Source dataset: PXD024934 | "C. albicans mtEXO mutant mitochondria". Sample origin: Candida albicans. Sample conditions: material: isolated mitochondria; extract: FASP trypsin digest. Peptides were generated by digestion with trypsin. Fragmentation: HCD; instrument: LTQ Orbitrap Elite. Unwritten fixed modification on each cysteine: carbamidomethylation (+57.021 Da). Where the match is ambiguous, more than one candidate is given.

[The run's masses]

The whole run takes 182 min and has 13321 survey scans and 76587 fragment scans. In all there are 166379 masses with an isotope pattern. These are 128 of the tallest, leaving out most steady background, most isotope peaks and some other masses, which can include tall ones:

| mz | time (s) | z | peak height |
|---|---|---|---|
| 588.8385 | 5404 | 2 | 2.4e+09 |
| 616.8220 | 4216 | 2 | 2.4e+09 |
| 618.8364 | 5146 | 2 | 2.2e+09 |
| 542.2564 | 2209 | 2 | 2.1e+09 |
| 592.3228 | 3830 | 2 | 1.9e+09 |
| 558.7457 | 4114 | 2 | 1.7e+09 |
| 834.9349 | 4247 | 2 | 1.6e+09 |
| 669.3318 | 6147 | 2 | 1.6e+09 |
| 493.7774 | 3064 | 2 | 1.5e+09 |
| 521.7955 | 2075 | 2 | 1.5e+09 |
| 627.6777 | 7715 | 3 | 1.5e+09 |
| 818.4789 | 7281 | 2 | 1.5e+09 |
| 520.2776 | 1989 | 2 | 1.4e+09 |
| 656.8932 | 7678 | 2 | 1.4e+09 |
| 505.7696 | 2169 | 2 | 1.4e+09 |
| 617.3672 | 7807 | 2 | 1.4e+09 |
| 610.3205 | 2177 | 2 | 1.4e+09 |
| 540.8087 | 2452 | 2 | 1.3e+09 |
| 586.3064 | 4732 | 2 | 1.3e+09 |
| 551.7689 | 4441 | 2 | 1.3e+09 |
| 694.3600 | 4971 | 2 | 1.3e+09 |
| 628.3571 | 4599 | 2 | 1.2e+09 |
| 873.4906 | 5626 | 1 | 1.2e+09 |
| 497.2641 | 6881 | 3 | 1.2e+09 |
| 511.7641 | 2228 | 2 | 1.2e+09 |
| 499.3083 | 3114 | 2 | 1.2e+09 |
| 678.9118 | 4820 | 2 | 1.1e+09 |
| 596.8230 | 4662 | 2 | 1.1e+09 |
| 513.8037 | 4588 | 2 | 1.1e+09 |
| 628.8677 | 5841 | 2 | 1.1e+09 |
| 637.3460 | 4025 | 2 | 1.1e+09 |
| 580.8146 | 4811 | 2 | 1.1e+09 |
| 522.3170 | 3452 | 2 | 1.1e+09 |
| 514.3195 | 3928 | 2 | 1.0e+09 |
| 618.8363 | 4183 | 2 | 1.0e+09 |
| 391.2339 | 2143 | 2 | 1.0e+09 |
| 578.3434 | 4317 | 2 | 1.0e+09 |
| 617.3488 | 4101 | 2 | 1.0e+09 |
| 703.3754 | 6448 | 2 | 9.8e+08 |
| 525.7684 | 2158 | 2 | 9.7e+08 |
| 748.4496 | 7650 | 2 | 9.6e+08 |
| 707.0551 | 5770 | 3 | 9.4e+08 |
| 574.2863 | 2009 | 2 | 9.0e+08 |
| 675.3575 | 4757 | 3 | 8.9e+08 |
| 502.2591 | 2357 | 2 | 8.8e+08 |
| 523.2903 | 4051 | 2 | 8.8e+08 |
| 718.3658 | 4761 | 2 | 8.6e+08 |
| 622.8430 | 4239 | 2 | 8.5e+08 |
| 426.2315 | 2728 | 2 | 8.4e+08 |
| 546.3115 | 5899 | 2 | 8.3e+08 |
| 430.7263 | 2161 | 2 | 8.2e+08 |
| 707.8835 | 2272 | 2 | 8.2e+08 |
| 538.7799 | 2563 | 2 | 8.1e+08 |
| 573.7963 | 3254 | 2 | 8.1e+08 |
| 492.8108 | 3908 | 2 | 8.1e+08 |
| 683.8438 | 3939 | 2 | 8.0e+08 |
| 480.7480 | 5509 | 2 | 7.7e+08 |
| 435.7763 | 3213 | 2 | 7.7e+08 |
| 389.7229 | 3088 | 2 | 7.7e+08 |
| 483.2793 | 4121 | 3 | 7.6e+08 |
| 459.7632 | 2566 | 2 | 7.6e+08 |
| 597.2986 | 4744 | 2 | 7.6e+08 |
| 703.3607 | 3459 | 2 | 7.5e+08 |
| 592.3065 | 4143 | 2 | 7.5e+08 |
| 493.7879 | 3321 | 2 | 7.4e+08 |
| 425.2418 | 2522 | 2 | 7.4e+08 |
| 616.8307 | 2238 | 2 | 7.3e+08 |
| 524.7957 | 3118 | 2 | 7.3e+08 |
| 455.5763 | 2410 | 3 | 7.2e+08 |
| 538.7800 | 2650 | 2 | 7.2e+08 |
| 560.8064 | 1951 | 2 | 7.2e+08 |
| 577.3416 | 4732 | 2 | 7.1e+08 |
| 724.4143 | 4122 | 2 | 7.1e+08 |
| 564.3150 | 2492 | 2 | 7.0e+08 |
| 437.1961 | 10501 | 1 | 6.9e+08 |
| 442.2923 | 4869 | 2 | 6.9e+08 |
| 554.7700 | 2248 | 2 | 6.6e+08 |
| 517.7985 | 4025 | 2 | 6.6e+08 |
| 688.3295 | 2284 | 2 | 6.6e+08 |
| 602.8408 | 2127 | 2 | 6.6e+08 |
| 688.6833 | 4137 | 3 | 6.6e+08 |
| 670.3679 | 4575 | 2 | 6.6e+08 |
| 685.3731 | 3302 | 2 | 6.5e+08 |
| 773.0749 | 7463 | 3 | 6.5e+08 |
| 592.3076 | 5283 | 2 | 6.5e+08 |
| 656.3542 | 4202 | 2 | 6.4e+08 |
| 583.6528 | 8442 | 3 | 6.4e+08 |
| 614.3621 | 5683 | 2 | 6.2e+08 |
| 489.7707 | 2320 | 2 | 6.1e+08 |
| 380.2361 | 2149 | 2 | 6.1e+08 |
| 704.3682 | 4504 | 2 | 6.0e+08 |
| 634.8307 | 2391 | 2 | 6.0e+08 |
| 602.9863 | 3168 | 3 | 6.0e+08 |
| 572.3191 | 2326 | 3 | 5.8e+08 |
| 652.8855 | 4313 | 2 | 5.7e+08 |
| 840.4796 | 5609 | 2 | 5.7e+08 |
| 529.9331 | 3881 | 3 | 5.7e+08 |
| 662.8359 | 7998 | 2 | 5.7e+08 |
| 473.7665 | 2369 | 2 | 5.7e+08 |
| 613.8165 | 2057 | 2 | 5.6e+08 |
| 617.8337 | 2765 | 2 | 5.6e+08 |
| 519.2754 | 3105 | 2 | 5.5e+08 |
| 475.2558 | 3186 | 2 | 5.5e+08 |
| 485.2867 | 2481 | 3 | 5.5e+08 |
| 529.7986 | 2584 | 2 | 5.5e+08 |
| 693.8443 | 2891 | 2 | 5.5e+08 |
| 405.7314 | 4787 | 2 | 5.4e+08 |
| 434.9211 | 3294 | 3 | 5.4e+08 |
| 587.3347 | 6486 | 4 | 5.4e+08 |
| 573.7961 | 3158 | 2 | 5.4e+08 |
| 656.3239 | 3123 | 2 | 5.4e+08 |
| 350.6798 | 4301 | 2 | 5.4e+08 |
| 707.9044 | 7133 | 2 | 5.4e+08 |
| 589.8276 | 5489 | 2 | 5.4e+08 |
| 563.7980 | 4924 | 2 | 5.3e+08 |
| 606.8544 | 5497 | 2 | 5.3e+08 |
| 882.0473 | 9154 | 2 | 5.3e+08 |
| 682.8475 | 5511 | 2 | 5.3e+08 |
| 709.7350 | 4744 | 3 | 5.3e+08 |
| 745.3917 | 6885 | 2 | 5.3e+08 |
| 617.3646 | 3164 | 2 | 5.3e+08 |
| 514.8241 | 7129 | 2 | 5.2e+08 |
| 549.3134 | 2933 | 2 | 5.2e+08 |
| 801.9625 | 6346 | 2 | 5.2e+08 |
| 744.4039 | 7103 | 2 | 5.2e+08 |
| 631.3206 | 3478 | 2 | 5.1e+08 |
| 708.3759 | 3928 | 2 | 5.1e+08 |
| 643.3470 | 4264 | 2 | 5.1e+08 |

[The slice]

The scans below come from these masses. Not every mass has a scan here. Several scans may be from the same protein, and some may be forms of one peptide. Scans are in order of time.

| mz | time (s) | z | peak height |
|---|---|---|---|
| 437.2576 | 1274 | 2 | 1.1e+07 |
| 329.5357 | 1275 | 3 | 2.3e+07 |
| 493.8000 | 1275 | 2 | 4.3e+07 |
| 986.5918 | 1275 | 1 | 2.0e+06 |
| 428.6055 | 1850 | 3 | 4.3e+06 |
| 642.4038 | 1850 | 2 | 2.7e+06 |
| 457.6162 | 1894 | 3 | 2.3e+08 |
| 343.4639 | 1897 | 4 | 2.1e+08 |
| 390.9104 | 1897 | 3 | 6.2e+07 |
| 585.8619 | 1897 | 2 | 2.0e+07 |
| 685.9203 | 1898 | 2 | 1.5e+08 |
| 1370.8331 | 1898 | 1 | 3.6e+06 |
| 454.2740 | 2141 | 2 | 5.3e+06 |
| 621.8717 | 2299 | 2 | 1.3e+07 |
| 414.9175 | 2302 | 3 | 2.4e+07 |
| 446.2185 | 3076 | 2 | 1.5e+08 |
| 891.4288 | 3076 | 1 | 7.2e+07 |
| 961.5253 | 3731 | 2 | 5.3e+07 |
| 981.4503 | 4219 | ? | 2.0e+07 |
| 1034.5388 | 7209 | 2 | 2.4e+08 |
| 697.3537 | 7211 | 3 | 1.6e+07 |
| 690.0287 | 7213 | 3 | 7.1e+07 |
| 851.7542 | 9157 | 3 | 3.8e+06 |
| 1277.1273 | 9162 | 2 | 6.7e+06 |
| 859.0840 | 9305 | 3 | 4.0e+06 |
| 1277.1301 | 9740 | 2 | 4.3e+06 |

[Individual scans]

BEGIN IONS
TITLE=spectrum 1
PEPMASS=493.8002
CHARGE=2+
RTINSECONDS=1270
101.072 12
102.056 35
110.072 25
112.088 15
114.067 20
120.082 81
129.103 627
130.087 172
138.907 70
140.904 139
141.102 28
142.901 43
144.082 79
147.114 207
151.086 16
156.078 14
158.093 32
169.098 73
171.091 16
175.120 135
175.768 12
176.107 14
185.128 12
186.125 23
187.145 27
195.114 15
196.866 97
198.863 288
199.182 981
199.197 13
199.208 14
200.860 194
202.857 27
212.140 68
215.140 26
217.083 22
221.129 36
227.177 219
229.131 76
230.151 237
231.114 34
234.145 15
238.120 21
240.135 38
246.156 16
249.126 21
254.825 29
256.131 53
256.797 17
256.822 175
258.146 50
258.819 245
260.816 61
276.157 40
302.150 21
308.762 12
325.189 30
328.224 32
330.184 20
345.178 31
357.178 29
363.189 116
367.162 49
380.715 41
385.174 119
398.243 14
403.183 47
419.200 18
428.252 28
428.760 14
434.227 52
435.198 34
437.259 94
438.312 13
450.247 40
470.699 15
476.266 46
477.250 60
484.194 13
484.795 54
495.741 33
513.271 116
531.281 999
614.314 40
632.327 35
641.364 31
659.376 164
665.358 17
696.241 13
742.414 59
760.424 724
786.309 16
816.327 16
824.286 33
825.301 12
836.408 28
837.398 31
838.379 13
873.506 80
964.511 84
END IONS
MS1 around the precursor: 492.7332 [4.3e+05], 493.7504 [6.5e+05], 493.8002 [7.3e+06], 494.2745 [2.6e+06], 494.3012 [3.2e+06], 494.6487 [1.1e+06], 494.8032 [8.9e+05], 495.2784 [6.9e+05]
Shortlist:
* LITKPASEK 0.99
Source protein: Isocitrate dehydrogenase [NAD] subunit 2, mitochondrial (IDH2, A0A1D8PGS5)
Peak labels:
ion	m/z
y1 +K	147.11
y2 +E	276.16
y3 +S	363.19
y4 +A	434.23
y5 +P	531.28
y6 +K	659.38
y7 +T	760.42
y7²⁺	380.72
y8 +I	873.51
y8²⁺	437.26
b2 +LI	227.18
b3 +T	328.22
y1-H2O	129.10
y1-NH3	130.09
y2-H2O	258.15
y3-H2O	345.18
y5-H2O	513.27
y6-H2O	641.36
y7-H2O	742.41
y8-H2O²⁺	428.25
b4-H2O	438.31
a2	199.18
precursor-H2O²⁺	484.80
internal PA-CO	141.10
internal PA	169.10
internal IT-CO	187.15
internal TK-H2O	212.14
internal IT	215.14
internal SE	217.08
internal TK	230.15
internal PAS-H2O	238.12
internal PAS	256.13
internal PASE	385.17
internal TKPA	398.24
imm(E)	102.06

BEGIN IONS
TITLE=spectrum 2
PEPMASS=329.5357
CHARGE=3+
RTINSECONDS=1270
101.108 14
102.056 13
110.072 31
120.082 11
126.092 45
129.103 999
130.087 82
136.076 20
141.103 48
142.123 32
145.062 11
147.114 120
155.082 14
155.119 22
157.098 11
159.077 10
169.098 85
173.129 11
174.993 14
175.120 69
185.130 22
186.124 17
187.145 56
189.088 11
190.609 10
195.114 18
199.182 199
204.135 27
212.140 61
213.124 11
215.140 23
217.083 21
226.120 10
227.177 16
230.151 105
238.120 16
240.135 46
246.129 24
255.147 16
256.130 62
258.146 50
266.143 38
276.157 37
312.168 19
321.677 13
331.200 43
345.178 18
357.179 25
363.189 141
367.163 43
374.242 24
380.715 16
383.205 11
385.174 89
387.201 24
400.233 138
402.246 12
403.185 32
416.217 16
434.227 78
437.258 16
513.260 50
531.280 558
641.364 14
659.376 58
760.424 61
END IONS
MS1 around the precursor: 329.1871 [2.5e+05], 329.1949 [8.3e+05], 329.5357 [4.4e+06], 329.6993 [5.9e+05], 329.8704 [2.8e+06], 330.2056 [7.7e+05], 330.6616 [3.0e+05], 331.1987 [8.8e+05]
The same neutral mass as scan 1, at another charge and at about the same time. The peaks in common include scan 1's y2, y3, y4, y5, y6, y7, y7²⁺ and y8²⁺.
Shortlist:
* LITKPASEK 0.99
Source protein: Isocitrate dehydrogenase [NAD] subunit 2, mitochondrial (IDH2, A0A1D8PGS5)
Peak labels:
ion	m/z
y1 +K	147.11
y2 +E	276.16
y3 +S	363.19
y4 +A	434.23
y5 +P	531.28
y5²⁺	266.14
y6 +K	659.38
y7 +T	760.42
y7²⁺	380.72
y8²⁺ +I	437.26
b2 +LI	227.18
y1-H2O	129.10
y1-NH3	130.09
y2-H2O	258.15
y3-H2O	345.18
y4-H2O	416.22
y6-H2O	641.36
y6-NH3²⁺	321.68
a2	199.18
internal PAS-H2O	238.12
internal PAS	256.13
internal PASE	385.17
imm(K)	101.11
imm(E)	102.06

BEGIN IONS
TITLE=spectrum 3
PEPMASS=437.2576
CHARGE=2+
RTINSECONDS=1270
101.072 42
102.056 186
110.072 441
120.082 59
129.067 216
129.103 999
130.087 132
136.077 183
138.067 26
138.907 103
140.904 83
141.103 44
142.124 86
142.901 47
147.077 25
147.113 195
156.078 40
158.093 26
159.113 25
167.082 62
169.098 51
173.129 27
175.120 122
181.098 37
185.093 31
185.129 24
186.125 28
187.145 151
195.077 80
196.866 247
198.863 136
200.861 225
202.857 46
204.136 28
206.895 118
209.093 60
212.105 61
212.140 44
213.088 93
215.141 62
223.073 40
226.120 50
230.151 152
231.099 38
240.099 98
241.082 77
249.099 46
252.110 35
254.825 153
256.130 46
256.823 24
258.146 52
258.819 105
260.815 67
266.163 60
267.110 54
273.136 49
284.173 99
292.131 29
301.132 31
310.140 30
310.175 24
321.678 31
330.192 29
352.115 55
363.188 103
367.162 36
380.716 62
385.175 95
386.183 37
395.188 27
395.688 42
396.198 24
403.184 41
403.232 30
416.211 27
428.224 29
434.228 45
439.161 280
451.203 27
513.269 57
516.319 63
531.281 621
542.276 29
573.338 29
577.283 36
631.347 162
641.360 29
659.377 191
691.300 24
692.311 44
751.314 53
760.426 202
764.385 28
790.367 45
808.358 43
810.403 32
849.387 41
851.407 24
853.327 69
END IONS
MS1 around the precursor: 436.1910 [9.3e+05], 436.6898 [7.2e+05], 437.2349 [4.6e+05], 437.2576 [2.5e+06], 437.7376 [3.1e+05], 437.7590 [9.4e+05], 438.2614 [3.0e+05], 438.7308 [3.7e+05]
Against scan 2, the neutral mass is about 113.08 Da lighter. The two peak together, so the shorter may have broken off the longer in the ion source. Shared peaks include that scan's y1, y3, y4, y5, y6, y7 and y7²⁺.
Shortlist:
* ITKPASEK 0.99
Source protein: Isocitrate dehydrogenase [NAD] subunit 2, mitochondrial (IDH2, A0A1D8PGS5)
Peak labels:
ion	m/z
y1 +K	147.11
y3 +SE	363.19
y4 +A	434.23
y5 +P	531.28
y6 +K	659.38
y6²⁺	330.19
y7 +T	760.43
y7²⁺	380.72
b2 +IT	215.14
y1-H2O	129.10
y1-NH3	130.09
y2-H2O	258.15
y5-H2O	513.27
y6-H2O	641.36
y6-NH3²⁺	321.68
a2	187.15
internal PAS	256.13
internal PASE	385.18
imm(E)	102.06

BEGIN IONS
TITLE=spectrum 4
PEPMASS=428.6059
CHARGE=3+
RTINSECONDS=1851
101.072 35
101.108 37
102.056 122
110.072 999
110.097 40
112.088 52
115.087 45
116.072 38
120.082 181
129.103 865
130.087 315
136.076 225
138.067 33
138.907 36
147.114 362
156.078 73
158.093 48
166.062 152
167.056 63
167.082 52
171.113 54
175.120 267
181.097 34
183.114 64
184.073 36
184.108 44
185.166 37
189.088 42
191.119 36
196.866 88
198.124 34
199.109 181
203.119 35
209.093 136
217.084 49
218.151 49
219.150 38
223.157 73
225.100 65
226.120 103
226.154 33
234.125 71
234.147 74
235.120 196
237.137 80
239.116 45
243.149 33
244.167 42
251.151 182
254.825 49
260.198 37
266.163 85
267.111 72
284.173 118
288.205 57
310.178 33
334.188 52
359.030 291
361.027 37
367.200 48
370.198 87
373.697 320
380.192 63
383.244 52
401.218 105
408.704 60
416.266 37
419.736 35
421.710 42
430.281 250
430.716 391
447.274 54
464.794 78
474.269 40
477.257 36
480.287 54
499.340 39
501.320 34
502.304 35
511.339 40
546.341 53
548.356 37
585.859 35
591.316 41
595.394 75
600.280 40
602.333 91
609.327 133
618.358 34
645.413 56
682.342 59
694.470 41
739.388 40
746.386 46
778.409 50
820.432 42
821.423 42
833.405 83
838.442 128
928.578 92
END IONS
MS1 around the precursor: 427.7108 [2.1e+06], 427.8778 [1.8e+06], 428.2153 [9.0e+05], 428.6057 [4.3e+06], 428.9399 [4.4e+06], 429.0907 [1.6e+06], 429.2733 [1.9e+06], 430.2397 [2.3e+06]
Shortlist:
* INKPHVLVVHK 0.99
Source protein: Isocitrate dehydrogenase [NAD] subunit 2, mitochondrial (IDH2, A0A1D8PGS5)
Peak labels:
ion	m/z
y1 +K	147.11
y2 +H	284.17
y3 +V	383.24
y5 +LV	595.39
y6 +V	694.47
y7²⁺ +H	416.27
y8 +P	928.58
y8²⁺	464.79
y10²⁺ +NK	585.86
y1-H2O	129.10
y1-NH3	130.09
y2-H2O	266.16
internal PHV	334.19
internal PHVL	447.27
internal NKPH	477.26
internal PHVLV	546.34
internal PHVLVV	645.41
imm(K)	101.11
imm(H)	110.07

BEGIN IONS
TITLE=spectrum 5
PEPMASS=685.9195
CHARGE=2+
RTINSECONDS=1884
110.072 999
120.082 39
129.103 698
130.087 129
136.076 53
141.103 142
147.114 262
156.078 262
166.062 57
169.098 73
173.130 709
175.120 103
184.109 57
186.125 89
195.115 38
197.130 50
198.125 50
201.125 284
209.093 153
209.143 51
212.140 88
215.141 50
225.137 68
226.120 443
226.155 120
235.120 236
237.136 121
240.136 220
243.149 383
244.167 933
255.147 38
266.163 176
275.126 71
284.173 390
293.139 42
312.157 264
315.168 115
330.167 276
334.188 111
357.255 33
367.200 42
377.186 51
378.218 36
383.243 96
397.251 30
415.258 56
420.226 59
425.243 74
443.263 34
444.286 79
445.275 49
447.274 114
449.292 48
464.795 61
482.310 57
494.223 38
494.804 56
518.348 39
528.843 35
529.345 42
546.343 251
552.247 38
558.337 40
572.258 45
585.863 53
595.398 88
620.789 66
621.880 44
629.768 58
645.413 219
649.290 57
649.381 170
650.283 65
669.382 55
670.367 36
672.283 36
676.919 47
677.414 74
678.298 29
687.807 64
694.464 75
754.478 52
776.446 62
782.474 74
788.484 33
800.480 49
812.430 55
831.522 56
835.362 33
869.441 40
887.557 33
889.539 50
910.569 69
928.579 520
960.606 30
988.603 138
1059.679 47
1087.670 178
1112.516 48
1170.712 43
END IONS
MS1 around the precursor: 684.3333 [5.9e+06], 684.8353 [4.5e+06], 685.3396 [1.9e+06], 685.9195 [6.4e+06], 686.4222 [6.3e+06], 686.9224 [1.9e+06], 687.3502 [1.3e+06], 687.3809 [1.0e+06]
Compared with scan 4, the neutral mass is about 87.03 Da heavier. Recurring here: that scan's y1, y2, y3, y5, y6, y8, y8²⁺ and y10²⁺.
Shortlist:
* SINKPHVLVVHK 0.99
Source protein: Isocitrate dehydrogenase [NAD] subunit 2, mitochondrial (IDH2, A0A1D8PGS5)
Peak labels:
ion	m/z
y1 +K	147.11
y2 +H	284.17
y3 +V	383.24
y4 +V	482.31
y5 +L	595.40
y6 +V	694.46
y7 +H	831.52
y8 +P	928.58
y8²⁺	464.80
y9²⁺ +K	528.84
y10 +N	1170.71
y10²⁺	585.86
b2 +SI	201.13
b3 +N	315.17
b4 +K	443.26
b7 +PHV	776.45
b8 +L	889.54
b8²⁺	445.28
b9 +V	988.60
b9²⁺	494.80
b10 +V	1087.67
y1-H2O	129.10
y1-NH3	130.09
y2-H2O	266.16
a2	173.13
a9	960.61
a10	1059.68
precursor-H2O²⁺	676.92
precursor-NH3²⁺	677.41
internal PHV	334.19
internal PHVL	447.27
internal HVLV	449.29
internal PHVLV	546.34
internal PHVLVV	645.41
imm(H)	110.07
y9²⁺ 13C	529.35

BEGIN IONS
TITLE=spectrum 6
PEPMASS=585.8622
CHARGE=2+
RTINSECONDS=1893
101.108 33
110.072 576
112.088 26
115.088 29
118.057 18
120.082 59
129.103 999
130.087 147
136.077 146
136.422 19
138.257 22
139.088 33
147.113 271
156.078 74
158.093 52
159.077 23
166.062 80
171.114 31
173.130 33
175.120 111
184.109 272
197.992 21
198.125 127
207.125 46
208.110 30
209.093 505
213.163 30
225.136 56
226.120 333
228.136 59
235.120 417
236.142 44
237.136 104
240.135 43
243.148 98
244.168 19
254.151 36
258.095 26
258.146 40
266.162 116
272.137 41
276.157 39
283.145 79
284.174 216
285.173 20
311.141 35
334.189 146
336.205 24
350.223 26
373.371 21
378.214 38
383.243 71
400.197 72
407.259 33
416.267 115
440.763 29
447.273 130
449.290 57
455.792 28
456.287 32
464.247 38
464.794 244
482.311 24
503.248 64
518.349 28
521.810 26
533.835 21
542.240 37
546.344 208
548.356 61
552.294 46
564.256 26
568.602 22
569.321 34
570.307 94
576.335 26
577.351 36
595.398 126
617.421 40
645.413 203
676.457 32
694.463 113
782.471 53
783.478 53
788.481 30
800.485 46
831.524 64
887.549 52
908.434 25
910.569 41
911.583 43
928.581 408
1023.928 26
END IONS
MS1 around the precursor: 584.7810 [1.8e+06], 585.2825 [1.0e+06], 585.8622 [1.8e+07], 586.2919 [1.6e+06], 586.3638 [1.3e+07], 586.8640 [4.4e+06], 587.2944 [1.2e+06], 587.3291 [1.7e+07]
Compared with scan 4, the neutral mass is about 113.09 Da lighter. Recurring here: scan 4's y1, y2, y3, y5, y6, y7²⁺, y8 and y8²⁺.
Shortlist:
* NKPHVLVVHK 0.99
Source protein: Isocitrate dehydrogenase [NAD] subunit 2, mitochondrial (IDH2, A0A1D8PGS5)
Peak labels:
ion	m/z
y1 +K	147.11
y2 +H	284.17
y3 +V	383.24
y4 +V	482.31
y5 +L	595.40
y6 +V	694.46
y7 +H	831.52
y7²⁺	416.27
y8 +P	928.58
y8²⁺	464.79
b2 +NK	243.15
b5 +PHV	576.34
b7 +LV	788.48
b8 +V	887.55
y1-H2O	129.10
y1-NH3	130.09
y2-H2O	266.16
y8-NH3²⁺	456.29
b2-H2O	225.14
b2-NH3	226.12
b6-H2O²⁺	336.21
precursor-NH3²⁺	577.35
internal PHV	334.19
internal HVL	350.22
internal PHVL	447.27
internal HVLV	449.29
internal PHVLV	546.34
internal PHVLVV	645.41
imm(K)	101.11
imm(H)	110.07

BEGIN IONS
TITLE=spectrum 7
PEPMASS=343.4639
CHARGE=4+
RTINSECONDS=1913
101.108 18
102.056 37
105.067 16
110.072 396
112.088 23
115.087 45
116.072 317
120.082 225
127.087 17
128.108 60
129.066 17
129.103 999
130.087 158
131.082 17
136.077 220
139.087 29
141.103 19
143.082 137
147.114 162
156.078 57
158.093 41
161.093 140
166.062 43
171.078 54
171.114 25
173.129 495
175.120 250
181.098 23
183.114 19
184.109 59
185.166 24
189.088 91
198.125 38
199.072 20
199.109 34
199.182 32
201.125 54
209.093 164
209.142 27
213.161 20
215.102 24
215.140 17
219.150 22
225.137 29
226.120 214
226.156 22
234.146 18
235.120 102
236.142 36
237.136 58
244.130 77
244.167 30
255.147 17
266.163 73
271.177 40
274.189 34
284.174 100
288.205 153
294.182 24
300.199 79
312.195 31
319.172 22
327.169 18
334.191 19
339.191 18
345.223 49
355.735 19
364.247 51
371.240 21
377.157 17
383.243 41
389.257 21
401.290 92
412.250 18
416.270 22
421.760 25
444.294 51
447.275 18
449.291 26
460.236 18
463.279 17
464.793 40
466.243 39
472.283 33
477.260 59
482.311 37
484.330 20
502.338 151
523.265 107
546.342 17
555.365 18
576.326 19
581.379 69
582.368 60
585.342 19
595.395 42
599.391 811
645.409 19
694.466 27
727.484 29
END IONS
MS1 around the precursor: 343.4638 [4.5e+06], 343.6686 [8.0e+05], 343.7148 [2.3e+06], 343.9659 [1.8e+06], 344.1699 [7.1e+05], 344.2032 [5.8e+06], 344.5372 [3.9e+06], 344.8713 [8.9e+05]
Same neutral mass as scan 5, in a different charge state and at about the same time. The peaks in common include scan 5's b2, y1, y2, y3, y4, y5, y6 and y8²⁺.
Shortlist:
* SINKPHVLVVHK 0.99
Source protein: Isocitrate dehydrogenase [NAD] subunit 2, mitochondrial (IDH2, A0A1D8PGS5)
Peak labels:
ion	m/z
y1 +K	147.11
y2 +H	284.17
y3 +V	383.24
y4 +V	482.31
y5 +L	595.40
y6 +V	694.47
y7²⁺ +H	416.27
y8²⁺ +P	464.79
b2 +SI	201.13
b6²⁺	339.19
y1-H2O	129.10
y1-NH3	130.09
y2-H2O	266.16
b2-H2O	183.11
a2	173.13
internal PHV	334.19
internal PHVL	447.28
internal HVLV	449.29
internal NKPH	477.26
internal PHVLV	546.34
internal PHVLVV	645.41
imm(K)	101.11
imm(H)	110.07

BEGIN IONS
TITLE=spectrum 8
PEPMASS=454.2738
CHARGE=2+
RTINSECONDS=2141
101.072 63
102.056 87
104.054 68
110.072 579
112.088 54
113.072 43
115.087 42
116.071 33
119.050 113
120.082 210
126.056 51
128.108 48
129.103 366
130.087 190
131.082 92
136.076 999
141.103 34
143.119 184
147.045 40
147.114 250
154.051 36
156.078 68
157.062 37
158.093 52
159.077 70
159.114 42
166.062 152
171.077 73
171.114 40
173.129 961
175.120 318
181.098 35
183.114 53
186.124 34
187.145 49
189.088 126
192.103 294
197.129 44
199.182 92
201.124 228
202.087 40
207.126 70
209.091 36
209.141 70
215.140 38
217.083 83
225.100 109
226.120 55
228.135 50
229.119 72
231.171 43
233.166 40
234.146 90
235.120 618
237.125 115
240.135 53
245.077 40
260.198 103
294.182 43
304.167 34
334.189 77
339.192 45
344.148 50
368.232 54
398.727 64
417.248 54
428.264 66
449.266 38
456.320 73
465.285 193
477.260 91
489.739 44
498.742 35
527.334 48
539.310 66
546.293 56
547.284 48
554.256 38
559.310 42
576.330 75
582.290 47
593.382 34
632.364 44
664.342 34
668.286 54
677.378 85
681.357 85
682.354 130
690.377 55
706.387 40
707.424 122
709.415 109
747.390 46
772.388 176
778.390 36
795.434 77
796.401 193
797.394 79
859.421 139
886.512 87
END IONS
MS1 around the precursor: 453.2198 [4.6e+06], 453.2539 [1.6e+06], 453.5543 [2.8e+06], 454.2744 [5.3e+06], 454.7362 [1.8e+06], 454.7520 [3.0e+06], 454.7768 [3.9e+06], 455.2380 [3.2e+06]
Relative to scan 5, this peptide measures about 463.29 Da lighter. The peaks in common include that scan's b2. Moved by the same mass: scan 5's y6 to 231.17 (y2 here), y7 to 368.23 (y3 here), y8 to 465.29 (y4 here), y10 to 707.42 (y6 here).
Shortlist:
* SINKPHVL 0.60
* none of these 0.40
Source protein: Isocitrate dehydrogenase [NAD] subunit 2, mitochondrial (IDH2, A0A1D8PGS5), if the peptide is right
Peak labels:
ion	m/z
y2 +VL	231.17
y3 +H	368.23
y4 +P	465.29
y5 +K	593.38
y6 +N	707.42
b2 +SI	201.12
b6	677.38
b6²⁺	339.19
b2-H2O	183.11
a2	173.13
internal PHV	334.19
internal NKPH	477.26
imm(H)	110.07

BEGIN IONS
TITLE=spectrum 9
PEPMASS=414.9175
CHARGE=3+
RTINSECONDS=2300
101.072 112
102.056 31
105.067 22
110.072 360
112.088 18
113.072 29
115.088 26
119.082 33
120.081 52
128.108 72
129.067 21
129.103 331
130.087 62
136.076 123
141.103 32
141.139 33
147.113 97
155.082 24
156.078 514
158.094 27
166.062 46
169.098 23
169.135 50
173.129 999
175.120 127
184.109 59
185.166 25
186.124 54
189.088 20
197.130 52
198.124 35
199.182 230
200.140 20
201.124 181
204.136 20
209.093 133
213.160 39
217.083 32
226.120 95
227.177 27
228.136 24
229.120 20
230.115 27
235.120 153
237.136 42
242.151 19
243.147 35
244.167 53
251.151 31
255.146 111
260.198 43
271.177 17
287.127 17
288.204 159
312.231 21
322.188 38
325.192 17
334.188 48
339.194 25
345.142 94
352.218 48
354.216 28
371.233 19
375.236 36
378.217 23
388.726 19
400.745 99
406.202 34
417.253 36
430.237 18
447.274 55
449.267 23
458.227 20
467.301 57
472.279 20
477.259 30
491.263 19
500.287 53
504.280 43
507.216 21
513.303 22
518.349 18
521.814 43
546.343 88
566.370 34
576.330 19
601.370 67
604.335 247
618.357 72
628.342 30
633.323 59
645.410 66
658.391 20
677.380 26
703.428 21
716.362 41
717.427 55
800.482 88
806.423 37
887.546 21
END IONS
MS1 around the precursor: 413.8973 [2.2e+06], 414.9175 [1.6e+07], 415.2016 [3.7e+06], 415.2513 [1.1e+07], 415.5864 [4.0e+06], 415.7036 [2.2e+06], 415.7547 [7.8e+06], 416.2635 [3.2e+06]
Compared with scan 5, the neutral mass is about 128.09 Da lighter. Recurring here: that scan's b2. Shifted by that mass: scan 5's y2 to 156.08 (y1 here), y3 to 255.15 (y2 here), y4 to 354.22 (y3 here), y5 to 467.30 (y4 here), y6 to 566.37 (y5 here).
Shortlist:
* SINKPHVLVVH 0.99
Source protein: Isocitrate dehydrogenase [NAD] subunit 2, mitochondrial (IDH2, A0A1D8PGS5)
Peak labels:
ion	m/z
y1 +H	156.08
y2 +V	255.15
y3 +V	354.22
y4 +L	467.30
y5 +V	566.37
y6 +H	703.43
y6²⁺	352.22
y7 +P	800.48
y7²⁺	400.75
y9²⁺ +NK	521.81
b2 +SI	201.12
b6	677.38
b6²⁺	339.19
b7²⁺ +V	388.73
y2-H2O	237.14
y9-NH3²⁺	513.30
a2	173.13
internal VLV	312.23
internal PHV	334.19
internal PHVL	447.27
internal NKPH	477.26
internal PHVLV	546.34
internal PHVLVV	645.41
imm(H)	110.07

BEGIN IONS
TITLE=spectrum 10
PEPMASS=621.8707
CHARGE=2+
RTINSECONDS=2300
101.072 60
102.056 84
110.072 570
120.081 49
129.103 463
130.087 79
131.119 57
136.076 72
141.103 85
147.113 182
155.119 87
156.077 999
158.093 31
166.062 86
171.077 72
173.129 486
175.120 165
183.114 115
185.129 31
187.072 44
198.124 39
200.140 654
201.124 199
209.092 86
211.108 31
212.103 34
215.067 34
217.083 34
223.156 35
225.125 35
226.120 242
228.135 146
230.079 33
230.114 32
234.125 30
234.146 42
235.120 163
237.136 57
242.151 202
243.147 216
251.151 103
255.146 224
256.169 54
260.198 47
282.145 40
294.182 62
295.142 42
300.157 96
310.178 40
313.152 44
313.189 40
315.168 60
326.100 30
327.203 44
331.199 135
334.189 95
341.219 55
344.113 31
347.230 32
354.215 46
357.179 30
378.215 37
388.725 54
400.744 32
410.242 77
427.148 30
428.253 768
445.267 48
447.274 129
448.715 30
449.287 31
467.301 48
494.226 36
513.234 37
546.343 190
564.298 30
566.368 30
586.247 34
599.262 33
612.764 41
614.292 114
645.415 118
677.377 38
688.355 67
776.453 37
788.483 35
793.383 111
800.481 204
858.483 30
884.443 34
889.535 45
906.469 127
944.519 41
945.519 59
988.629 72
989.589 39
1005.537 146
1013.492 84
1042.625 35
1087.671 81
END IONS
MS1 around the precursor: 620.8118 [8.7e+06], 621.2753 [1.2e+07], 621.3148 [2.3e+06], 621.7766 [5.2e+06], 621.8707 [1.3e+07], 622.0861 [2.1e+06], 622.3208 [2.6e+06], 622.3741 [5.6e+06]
The same neutral mass as scan 9, at another charge and at about the same time. Recurring here: scan 9's b7²⁺, y1, y2, y3, y4, y5, y7 and y7²⁺.
Shortlist:
* SINKPHVLVVH 0.99
Source protein: Isocitrate dehydrogenase [NAD] subunit 2, mitochondrial (IDH2, A0A1D8PGS5)
Peak labels:
ion	m/z
y1 +H	156.08
y2 +V	255.15
y3 +V	354.22
y4 +L	467.30
y5 +V	566.37
y7 +PH	800.48
y7²⁺	400.74
y9 +NK	1042.63
b2 +SI	201.12
b3 +N	315.17
b6 +KPH	677.38
b7 +V	776.45
b7²⁺	388.73
b8 +L	889.54
b8²⁺	445.27
b10 +VV	1087.67
y2-H2O	237.14
y4-H2O	449.29
b2-H2O	183.11
a2	173.13
internal PHV	334.19
internal PHVL	447.27
internal PHVLV	546.34
internal PHVLVV	645.42
imm(H)	110.07

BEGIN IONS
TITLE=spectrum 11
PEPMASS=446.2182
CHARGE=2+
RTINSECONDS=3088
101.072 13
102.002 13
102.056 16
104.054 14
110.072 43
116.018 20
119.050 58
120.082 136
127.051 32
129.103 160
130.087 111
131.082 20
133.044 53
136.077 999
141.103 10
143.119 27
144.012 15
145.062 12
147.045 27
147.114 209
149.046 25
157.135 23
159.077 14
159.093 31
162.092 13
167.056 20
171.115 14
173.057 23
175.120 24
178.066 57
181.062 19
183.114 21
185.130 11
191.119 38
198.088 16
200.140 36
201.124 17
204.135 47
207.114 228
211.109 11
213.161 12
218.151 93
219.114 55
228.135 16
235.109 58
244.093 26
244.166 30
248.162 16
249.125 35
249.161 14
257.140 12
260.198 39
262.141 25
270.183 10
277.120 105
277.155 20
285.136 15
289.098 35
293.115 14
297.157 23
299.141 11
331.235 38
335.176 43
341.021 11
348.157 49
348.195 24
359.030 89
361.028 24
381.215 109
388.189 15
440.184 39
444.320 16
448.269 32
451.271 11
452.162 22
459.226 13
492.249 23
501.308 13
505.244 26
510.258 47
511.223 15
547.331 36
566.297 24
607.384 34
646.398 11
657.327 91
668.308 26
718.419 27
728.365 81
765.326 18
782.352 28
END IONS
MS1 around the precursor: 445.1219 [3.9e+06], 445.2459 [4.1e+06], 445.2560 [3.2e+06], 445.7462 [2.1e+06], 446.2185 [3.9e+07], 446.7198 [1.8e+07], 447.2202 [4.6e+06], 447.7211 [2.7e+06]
Shortlist:
* YAFEYAK 0.99
Source protein: Isocitrate dehydrogenase [NAD] subunit 2, mitochondrial (IDH2, A0A1D8PGS5)
Peak labels:
ion	m/z
y1 +K	147.11
y2 +A	218.15
y3 +Y	381.22
y4 +E	510.26
y5 +F	657.33
y6 +A	728.37
b2 +YA	235.11
b4 +FE	511.22
y1-H2O	129.10
y1-NH3	130.09
y2-H2O	200.14
y2-NH3	201.12
y4-H2O	492.25
a2	207.11
internal AF-CO	191.12
internal AF	219.11
internal FE-CO	249.13
internal FE	277.12
internal EY	293.12
internal AFE	348.16
internal FEY	440.18
imm(E)	102.06
imm(F)	120.08
imm(Y)	136.08

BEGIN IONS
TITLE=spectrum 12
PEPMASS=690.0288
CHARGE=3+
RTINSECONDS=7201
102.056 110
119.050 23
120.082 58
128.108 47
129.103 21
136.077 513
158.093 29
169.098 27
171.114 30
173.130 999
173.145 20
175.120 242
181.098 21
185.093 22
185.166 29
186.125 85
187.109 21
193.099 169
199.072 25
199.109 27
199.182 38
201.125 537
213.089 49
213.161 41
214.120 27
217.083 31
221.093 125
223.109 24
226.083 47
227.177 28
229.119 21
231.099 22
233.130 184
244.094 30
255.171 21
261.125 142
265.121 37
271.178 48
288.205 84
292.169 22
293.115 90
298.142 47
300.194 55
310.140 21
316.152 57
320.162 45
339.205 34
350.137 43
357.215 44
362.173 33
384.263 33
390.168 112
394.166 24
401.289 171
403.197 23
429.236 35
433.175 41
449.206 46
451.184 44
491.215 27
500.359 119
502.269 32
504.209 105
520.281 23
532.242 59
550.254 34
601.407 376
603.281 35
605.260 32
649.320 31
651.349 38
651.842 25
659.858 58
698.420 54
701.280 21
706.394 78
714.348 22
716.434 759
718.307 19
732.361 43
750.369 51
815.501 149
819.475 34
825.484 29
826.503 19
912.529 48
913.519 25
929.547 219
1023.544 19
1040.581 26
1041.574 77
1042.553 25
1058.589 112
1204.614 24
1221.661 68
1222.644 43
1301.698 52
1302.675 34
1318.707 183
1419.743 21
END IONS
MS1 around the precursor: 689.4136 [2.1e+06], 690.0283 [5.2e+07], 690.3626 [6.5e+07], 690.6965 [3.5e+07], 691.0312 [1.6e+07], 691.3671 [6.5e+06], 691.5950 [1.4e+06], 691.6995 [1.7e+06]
Shortlist:
* SIVGYETPYENVDTVLIR 0.99
Source protein: Isocitrate dehydrogenase [NAD] subunit 2, mitochondrial (IDH2, A0A1D8PGS5)
Peak labels:
ion	m/z
y1 +R	175.12
y2 +I	288.21
y3 +L	401.29
y4 +V	500.36
y5 +T	601.41
y6 +D	716.43
y7 +V	815.50
y8 +N	929.55
y9 +E	1058.59
y10 +Y	1221.66
y11 +P	1318.71
y11²⁺	659.86
b2 +SI	201.13
b3 +V	300.19
b4 +G	357.22
b5 +Y	520.28
b6 +E	649.32
b7 +T	750.37
y1-NH3	158.09
y2-NH3	271.18
y3-NH3	384.26
y6-H2O	698.42
y9-H2O	1040.58
y11-NH3²⁺	651.35
b4-H2O	339.21
b5-H2O	502.27
b7-H2O	732.36
a2	173.13
internal TP-CO	171.11
internal TP-H2O	181.10
internal IV-CO	185.17
internal NV-CO	186.13
internal GY-CO	193.10
internal DT-H2O	199.07
internal TP	199.11
internal LI-CO	199.18
internal ET-H2O	213.09
internal IV	213.16
internal NV	214.12
internal DT	217.08
internal GY	221.09
internal EN-H2O	226.08
internal LI	227.18
internal ET	231.10
internal PY-CO	233.13
internal EN	244.09
internal PY	261.13
internal YE-CO	265.12
internal YE	293.12
internal VDT-H2O	298.14
internal VDT	316.15
internal VGY	320.16
internal GYE	350.14
internal TPY	362.17
internal PYE	390.17
internal YET	394.17
internal DTVL	429.24
internal VGYE	449.21
internal GYET	451.18
internal YETP	491.22
internal PYEN	504.21
internal PYENV	603.28
internal PYENVD	718.31
imm(E)	102.06
imm(Y)	136.08

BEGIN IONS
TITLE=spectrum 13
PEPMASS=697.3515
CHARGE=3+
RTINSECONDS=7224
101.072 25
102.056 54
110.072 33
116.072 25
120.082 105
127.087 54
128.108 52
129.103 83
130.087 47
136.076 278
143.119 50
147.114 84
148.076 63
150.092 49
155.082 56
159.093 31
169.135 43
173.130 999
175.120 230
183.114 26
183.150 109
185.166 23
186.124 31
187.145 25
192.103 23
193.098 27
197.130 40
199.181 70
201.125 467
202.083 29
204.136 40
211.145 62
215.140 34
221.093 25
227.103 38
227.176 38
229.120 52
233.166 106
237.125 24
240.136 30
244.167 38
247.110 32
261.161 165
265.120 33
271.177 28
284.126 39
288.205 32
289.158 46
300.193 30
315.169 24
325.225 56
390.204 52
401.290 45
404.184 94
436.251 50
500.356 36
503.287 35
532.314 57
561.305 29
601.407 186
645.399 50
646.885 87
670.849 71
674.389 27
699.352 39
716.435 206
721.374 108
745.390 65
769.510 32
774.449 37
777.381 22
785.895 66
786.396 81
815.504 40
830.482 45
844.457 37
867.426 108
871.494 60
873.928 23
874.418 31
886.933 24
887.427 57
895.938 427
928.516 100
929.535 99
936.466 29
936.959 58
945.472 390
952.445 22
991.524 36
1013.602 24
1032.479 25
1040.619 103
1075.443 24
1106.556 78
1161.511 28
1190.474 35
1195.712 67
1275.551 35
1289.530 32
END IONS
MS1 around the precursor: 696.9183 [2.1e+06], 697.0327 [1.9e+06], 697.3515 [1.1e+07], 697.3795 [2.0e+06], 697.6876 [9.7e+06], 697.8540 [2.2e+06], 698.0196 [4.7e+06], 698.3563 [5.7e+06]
Relative to scan 12, this peptide measures about 21.97 Da heavier. Shared peaks include that scan's b3, y1, y2, y3, y4, y5, y6 and y7. Shifted by that mass, divided by the ion's charge: scan 12's y11²⁺ to 670.85.
Shortlist:
* SIVGYETPYENVDTVLIR plus a sodium ion in place of a proton (+21.982 Da), site not determined 0.90
Source protein: Isocitrate dehydrogenase [NAD] subunit 2, mitochondrial (IDH2, A0A1D8PGS5)
Peak labels:
ion	m/z
y1 +R	175.12
y2 +I	288.21
y3 +L	401.29
y4 +V	500.36
y5 +T	601.41
y6 +D	716.44
y7 +V	815.50
y11²⁺	670.85
y12²⁺ +T	721.37
y13²⁺ +E	785.90
y14²⁺ +Y	867.43
y15²⁺ +G	895.94
y16²⁺ +V	945.47
b2 +SI	201.13
b3 +V	300.19
b10	1161.51
b11 +N	1275.55
y2-NH3	271.18
y13-NH3²⁺	777.38
y15-H2O²⁺	886.93
y15-NH3²⁺	887.43
y16-H2O²⁺	936.47
y16-NH3²⁺	936.96
b2-H2O	183.11
a2	173.13
internal GY-CO	193.10
internal LI-CO	199.18
internal GY	221.09
internal LI	227.18
imm(E)	102.06
imm(Y)	136.08
y13²⁺ 13C	786.40

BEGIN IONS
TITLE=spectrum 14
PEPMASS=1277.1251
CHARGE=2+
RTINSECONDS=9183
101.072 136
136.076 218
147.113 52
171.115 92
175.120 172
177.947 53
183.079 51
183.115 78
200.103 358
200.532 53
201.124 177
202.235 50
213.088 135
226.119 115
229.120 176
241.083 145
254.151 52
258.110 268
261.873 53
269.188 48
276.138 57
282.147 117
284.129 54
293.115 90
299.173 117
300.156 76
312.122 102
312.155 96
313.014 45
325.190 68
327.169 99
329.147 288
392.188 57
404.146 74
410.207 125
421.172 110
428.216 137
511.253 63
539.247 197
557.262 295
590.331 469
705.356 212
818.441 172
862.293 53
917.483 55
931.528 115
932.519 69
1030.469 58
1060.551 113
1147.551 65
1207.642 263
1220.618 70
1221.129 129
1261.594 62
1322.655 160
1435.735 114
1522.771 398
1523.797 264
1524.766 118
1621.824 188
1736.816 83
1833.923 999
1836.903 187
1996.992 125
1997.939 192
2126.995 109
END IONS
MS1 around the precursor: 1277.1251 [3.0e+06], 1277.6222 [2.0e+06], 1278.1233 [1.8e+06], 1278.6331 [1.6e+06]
Shortlist:
* EVAQEYPDVSLDFELLDNTSLR 0.99
Source protein: Isocitrate dehydrogenase [NAD] subunit 2, mitochondrial (IDH2, A0A1D8PGS5)
Peak labels:
ion	m/z
y1 +R	175.12
y5	590.33
y6 +D	705.36
y7 +L	818.44
y8 +L	931.53
y9 +E	1060.55
y10 +F	1207.64
y11 +D	1322.66
y12 +L	1435.74
y13 +S	1522.77
y14 +V	1621.82
y16 +PD	1833.92
y16²⁺	917.48
y17 +Y	1996.99
b2 +EV	229.12
b3 +A	300.16
b4 +Q	428.22
b5 +E	557.26
b3-H2O	282.15
b4-H2O	410.21
b5-H2O	539.25
a2	201.12
internal VA	171.12
internal AQ	200.10
internal PD	213.09
internal QE	258.11
internal EY	293.12
internal VAQ	299.17
internal PDV	312.16
internal AQE	329.15
internal QEY	421.17
imm(Q)	101.07
imm(Y)	136.08

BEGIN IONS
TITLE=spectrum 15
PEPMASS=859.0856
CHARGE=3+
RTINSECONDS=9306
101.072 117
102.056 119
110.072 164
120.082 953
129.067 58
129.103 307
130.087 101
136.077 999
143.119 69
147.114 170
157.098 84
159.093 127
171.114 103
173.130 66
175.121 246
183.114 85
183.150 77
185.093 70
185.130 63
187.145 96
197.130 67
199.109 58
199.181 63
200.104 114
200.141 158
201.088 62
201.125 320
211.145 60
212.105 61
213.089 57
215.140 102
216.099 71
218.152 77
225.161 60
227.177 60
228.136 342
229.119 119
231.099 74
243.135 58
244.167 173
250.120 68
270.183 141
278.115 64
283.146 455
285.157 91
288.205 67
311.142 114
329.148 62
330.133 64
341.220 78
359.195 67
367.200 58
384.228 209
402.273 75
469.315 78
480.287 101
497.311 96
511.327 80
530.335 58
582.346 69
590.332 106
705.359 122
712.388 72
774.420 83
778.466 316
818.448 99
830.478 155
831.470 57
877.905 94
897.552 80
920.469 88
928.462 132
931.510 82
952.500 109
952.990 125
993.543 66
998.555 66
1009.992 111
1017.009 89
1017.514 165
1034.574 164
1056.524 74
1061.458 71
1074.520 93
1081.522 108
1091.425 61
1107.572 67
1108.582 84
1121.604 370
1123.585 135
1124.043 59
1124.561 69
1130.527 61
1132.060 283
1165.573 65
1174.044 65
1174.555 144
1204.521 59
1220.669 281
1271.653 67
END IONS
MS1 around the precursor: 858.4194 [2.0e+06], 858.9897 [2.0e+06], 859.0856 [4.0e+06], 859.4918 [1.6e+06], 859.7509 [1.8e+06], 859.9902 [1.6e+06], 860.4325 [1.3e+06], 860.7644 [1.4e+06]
Shortlist:
* EVAQEYPDVSLDFELLDNTSLR, carrying a sodium ion in place of a proton (+21.982 Da) at an undetermined site 0.40
* none of these 0.60
Source protein: Isocitrate dehydrogenase [NAD] subunit 2, mitochondrial (IDH2, A0A1D8PGS5), if the peptide is right
Peak labels:
ion	m/z
y1 +R	175.12
y2 +L	288.21
y5 +NTS	590.33
y6 +D	705.36
y7 +L	818.45
y8 +L	931.51
y16²⁺	928.46
y17²⁺ +Y	1009.99
y18²⁺ +E	1074.52
y20²⁺ +AQ	1174.04
b2 +EV	229.12
y20-NH3²⁺	1165.57
a1	102.06
a2	201.13
internal AQE	329.15
imm(Q)	101.07
imm(F)	120.08
imm(Y)	136.08
y20²⁺ 13C	1174.56

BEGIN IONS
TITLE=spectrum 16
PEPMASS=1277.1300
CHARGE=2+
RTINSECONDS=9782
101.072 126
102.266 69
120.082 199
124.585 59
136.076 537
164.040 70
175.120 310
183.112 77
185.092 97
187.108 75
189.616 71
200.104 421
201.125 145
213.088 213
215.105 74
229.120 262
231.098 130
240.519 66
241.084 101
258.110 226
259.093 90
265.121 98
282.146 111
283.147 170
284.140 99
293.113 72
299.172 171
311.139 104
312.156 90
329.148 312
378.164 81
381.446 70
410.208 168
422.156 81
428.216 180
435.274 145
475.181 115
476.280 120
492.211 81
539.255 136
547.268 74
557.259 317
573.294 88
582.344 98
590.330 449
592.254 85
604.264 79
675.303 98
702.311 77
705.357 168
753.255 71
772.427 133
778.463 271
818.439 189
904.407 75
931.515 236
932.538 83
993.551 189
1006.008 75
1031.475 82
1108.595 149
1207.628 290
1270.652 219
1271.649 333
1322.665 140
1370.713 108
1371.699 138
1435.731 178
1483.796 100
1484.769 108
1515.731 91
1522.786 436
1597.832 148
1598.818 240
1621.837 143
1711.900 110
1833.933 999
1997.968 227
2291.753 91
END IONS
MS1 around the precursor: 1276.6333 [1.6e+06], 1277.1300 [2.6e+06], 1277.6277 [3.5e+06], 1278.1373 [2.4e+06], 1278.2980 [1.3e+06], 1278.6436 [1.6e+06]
Same precursor as scan 14, but 10 min later. Recurring here: that scan's y6, y7, y8, y10, y11, y13, y14 and y16.
Shortlist:
* EVAQEYPDVSLDFELLDNTSLR 0.99
Source protein: Isocitrate dehydrogenase [NAD] subunit 2, mitochondrial (IDH2, A0A1D8PGS5)
Peak labels:
ion	m/z
y1 +R	175.12
y4 +TSL	476.28
y5 +N	590.33
y6 +D	705.36
y7 +L	818.44
y8 +L	931.52
y10 +FE	1207.63
y11 +D	1322.67
y13 +SL	1522.79
y14 +V	1621.84
y16 +PD	1833.93
b2 +EV	229.12
b4 +AQ	428.22
b5 +E	557.26
b9	1031.48
y5-NH3	573.29
b3-H2O	282.15
b4-H2O	410.21
b5-H2O	539.26
b6-H2O	702.31
a2	201.13
internal PD-CO	185.09
internal VS	187.11
internal AQ	200.10
internal PD	213.09
internal DV	215.11
internal QE	258.11
internal EY-CO	265.12
internal EY	293.11
internal VAQ	299.17
internal PDV	312.16
internal AQE	329.15
internal AQEY	492.21
imm(Q)	101.07
imm(F)	120.08
imm(Y)	136.08

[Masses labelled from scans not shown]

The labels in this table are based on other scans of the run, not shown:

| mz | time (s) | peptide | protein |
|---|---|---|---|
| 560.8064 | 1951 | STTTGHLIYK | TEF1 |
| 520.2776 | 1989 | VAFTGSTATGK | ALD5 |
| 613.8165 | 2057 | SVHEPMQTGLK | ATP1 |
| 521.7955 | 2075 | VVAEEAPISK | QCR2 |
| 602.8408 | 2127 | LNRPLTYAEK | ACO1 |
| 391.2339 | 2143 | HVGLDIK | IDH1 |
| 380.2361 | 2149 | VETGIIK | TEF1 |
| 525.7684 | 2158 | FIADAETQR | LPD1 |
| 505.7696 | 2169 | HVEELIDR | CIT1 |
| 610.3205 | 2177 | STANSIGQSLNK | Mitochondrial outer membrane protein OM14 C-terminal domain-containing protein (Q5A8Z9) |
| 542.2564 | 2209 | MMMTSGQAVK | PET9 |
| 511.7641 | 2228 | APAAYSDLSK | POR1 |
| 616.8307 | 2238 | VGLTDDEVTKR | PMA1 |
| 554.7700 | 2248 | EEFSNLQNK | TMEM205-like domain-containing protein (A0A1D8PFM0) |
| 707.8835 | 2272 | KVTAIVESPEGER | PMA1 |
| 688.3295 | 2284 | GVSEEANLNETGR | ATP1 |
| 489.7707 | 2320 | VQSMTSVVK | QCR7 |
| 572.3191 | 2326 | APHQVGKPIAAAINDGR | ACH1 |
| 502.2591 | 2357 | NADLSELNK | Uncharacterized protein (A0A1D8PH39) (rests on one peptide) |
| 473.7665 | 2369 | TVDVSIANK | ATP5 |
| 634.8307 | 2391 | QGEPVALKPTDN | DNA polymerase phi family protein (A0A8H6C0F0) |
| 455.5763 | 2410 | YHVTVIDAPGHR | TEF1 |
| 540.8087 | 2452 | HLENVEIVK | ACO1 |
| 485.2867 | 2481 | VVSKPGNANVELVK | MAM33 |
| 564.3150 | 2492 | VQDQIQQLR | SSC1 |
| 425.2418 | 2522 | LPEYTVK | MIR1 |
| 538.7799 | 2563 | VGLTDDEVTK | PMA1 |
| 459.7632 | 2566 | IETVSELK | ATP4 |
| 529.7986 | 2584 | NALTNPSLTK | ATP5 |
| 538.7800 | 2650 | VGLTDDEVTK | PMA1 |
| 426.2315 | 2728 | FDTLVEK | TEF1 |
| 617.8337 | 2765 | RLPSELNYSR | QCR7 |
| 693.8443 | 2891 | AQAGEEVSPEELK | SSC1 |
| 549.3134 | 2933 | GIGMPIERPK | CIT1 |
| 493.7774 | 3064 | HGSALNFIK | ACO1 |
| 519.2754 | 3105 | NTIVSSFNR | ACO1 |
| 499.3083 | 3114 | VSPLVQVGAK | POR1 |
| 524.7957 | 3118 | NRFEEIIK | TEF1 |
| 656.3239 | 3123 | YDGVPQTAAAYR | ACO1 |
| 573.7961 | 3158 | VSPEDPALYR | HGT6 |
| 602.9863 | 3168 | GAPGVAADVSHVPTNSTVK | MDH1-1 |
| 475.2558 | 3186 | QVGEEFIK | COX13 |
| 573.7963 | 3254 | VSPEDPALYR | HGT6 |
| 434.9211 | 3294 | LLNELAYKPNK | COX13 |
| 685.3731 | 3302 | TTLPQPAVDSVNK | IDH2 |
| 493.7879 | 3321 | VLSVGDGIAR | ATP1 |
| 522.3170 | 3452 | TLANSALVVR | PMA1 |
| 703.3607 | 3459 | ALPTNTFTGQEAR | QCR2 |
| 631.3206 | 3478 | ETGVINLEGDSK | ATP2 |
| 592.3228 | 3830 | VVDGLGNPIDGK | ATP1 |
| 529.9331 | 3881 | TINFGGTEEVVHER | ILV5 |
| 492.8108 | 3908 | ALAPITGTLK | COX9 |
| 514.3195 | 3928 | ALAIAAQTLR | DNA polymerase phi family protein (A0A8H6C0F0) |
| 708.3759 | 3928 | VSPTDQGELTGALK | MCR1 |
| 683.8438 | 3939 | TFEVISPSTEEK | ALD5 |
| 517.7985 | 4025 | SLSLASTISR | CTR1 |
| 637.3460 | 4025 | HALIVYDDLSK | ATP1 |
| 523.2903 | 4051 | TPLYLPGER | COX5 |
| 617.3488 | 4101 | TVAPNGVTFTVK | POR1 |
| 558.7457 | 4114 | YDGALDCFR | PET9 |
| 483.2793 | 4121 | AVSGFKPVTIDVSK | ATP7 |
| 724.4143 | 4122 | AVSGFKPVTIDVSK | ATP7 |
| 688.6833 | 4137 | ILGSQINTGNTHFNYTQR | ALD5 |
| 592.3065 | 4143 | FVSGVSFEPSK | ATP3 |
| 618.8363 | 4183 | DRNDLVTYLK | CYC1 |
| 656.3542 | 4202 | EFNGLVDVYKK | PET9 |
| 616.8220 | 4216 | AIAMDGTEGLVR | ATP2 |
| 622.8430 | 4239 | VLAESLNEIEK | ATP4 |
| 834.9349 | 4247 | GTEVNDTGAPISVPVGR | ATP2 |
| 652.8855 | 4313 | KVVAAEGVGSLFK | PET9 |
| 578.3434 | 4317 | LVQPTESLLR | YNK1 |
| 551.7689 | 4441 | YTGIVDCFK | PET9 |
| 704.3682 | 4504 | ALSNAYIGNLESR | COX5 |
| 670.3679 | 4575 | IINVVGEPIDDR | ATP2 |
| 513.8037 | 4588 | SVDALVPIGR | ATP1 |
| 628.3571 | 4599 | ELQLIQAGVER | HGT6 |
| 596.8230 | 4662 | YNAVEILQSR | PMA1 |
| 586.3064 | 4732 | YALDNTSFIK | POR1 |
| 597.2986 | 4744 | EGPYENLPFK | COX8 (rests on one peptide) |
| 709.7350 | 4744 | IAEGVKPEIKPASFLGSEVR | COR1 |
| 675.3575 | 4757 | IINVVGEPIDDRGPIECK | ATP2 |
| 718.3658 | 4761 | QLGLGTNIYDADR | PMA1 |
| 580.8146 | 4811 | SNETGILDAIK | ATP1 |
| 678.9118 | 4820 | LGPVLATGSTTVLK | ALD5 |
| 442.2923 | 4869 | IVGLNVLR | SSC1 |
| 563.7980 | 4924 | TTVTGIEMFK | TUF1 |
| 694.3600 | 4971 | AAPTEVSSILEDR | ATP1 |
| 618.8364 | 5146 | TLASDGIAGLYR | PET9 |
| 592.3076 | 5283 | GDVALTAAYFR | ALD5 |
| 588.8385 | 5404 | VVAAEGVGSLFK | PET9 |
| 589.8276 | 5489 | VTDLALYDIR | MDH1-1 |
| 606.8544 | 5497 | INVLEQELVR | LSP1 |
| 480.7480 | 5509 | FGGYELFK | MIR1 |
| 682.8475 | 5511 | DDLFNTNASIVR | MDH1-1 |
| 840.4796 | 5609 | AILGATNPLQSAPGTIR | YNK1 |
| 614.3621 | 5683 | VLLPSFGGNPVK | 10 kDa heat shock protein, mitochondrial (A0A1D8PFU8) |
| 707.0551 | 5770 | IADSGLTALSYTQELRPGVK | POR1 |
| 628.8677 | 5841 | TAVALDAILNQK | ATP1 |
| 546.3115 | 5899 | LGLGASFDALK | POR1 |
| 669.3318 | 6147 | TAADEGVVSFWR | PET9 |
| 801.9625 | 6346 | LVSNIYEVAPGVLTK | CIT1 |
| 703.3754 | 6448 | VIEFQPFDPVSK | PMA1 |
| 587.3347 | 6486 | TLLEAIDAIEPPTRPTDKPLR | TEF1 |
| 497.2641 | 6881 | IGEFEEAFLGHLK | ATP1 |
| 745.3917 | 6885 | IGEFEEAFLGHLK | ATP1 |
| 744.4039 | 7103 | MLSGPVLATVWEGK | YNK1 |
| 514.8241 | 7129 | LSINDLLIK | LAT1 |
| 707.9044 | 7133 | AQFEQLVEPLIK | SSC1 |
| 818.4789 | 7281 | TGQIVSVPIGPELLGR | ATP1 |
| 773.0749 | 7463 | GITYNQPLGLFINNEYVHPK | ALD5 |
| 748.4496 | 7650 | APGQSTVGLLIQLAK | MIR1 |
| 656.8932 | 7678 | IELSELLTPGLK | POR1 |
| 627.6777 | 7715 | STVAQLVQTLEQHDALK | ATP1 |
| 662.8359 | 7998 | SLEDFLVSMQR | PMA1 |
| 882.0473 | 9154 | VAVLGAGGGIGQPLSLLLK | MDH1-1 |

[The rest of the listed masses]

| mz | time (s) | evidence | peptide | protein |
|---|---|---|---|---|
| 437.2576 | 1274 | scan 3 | ITKPASEK | IDH2 |
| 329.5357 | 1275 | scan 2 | LITKPASEK | IDH2 |
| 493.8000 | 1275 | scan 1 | LITKPASEK | IDH2 |
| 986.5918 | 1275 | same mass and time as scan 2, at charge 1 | LITKPASEK | IDH2 |
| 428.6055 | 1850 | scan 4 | INKPHVLVVHK | IDH2 |
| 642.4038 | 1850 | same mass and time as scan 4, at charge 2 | INKPHVLVVHK | IDH2 |
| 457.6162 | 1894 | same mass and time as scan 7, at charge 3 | SINKPHVLVVHK | IDH2 |
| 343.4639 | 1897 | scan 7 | SINKPHVLVVHK | IDH2 |
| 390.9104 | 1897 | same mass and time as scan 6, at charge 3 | NKPHVLVVHK | IDH2 |
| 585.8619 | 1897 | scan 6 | NKPHVLVVHK | IDH2 |
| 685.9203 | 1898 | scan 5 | SINKPHVLVVHK | IDH2 |
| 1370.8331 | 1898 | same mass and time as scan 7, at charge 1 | SINKPHVLVVHK | IDH2 |
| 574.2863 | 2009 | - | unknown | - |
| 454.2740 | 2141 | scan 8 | SINKPHVL (uncertain) | IDH2, if the peptide is right |
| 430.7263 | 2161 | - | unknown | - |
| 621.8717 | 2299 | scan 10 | SINKPHVLVVH | IDH2 |
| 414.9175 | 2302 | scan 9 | SINKPHVLVVH | IDH2 |
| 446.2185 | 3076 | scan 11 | YAFEYAK | IDH2 |
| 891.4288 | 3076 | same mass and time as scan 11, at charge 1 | YAFEYAK | IDH2 |
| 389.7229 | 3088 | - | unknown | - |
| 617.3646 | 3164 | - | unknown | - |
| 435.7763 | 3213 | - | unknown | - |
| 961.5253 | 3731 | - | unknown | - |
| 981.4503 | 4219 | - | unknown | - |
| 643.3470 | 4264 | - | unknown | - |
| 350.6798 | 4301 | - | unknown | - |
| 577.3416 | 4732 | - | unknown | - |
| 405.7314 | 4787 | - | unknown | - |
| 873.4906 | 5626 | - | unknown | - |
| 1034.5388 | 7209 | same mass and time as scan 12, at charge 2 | SIVGYETPYENVDTVLIR | IDH2 |
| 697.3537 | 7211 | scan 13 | SIVGYETPYENVDTVLIR, carrying a sodium ion in place of a proton (+21.982 Da) at an undetermined site | IDH2 |
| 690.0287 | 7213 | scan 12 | SIVGYETPYENVDTVLIR | IDH2 |
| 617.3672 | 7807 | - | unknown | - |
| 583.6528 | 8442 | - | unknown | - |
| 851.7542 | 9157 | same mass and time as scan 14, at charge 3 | EVAQEYPDVSLDFELLDNTSLR | IDH2 |
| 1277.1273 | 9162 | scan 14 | EVAQEYPDVSLDFELLDNTSLR | IDH2 |
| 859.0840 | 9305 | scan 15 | EVAQEYPDVSLDFELLDNTSLR + a sodium ion in place of a proton (+21.982 Da) (site open) (only a guess) | IDH2, if the peptide is right |
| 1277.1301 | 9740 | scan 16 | EVAQEYPDVSLDFELLDNTSLR | IDH2 |
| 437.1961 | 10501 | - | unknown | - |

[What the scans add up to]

- Scans 1, 2, 3, 4, 5, 6, 7, 9, 10, 11, 12, 13, 14 and 16: 9 peptides of Isocitrate dehydrogenase [NAD] subunit 2, mitochondrial (IDH2, A0A1D8PGS5). These scans cover residues 134-151, 175-183, 187-205 and 222-243 of its 369 residues. Scans 8 and 15 may belong here too.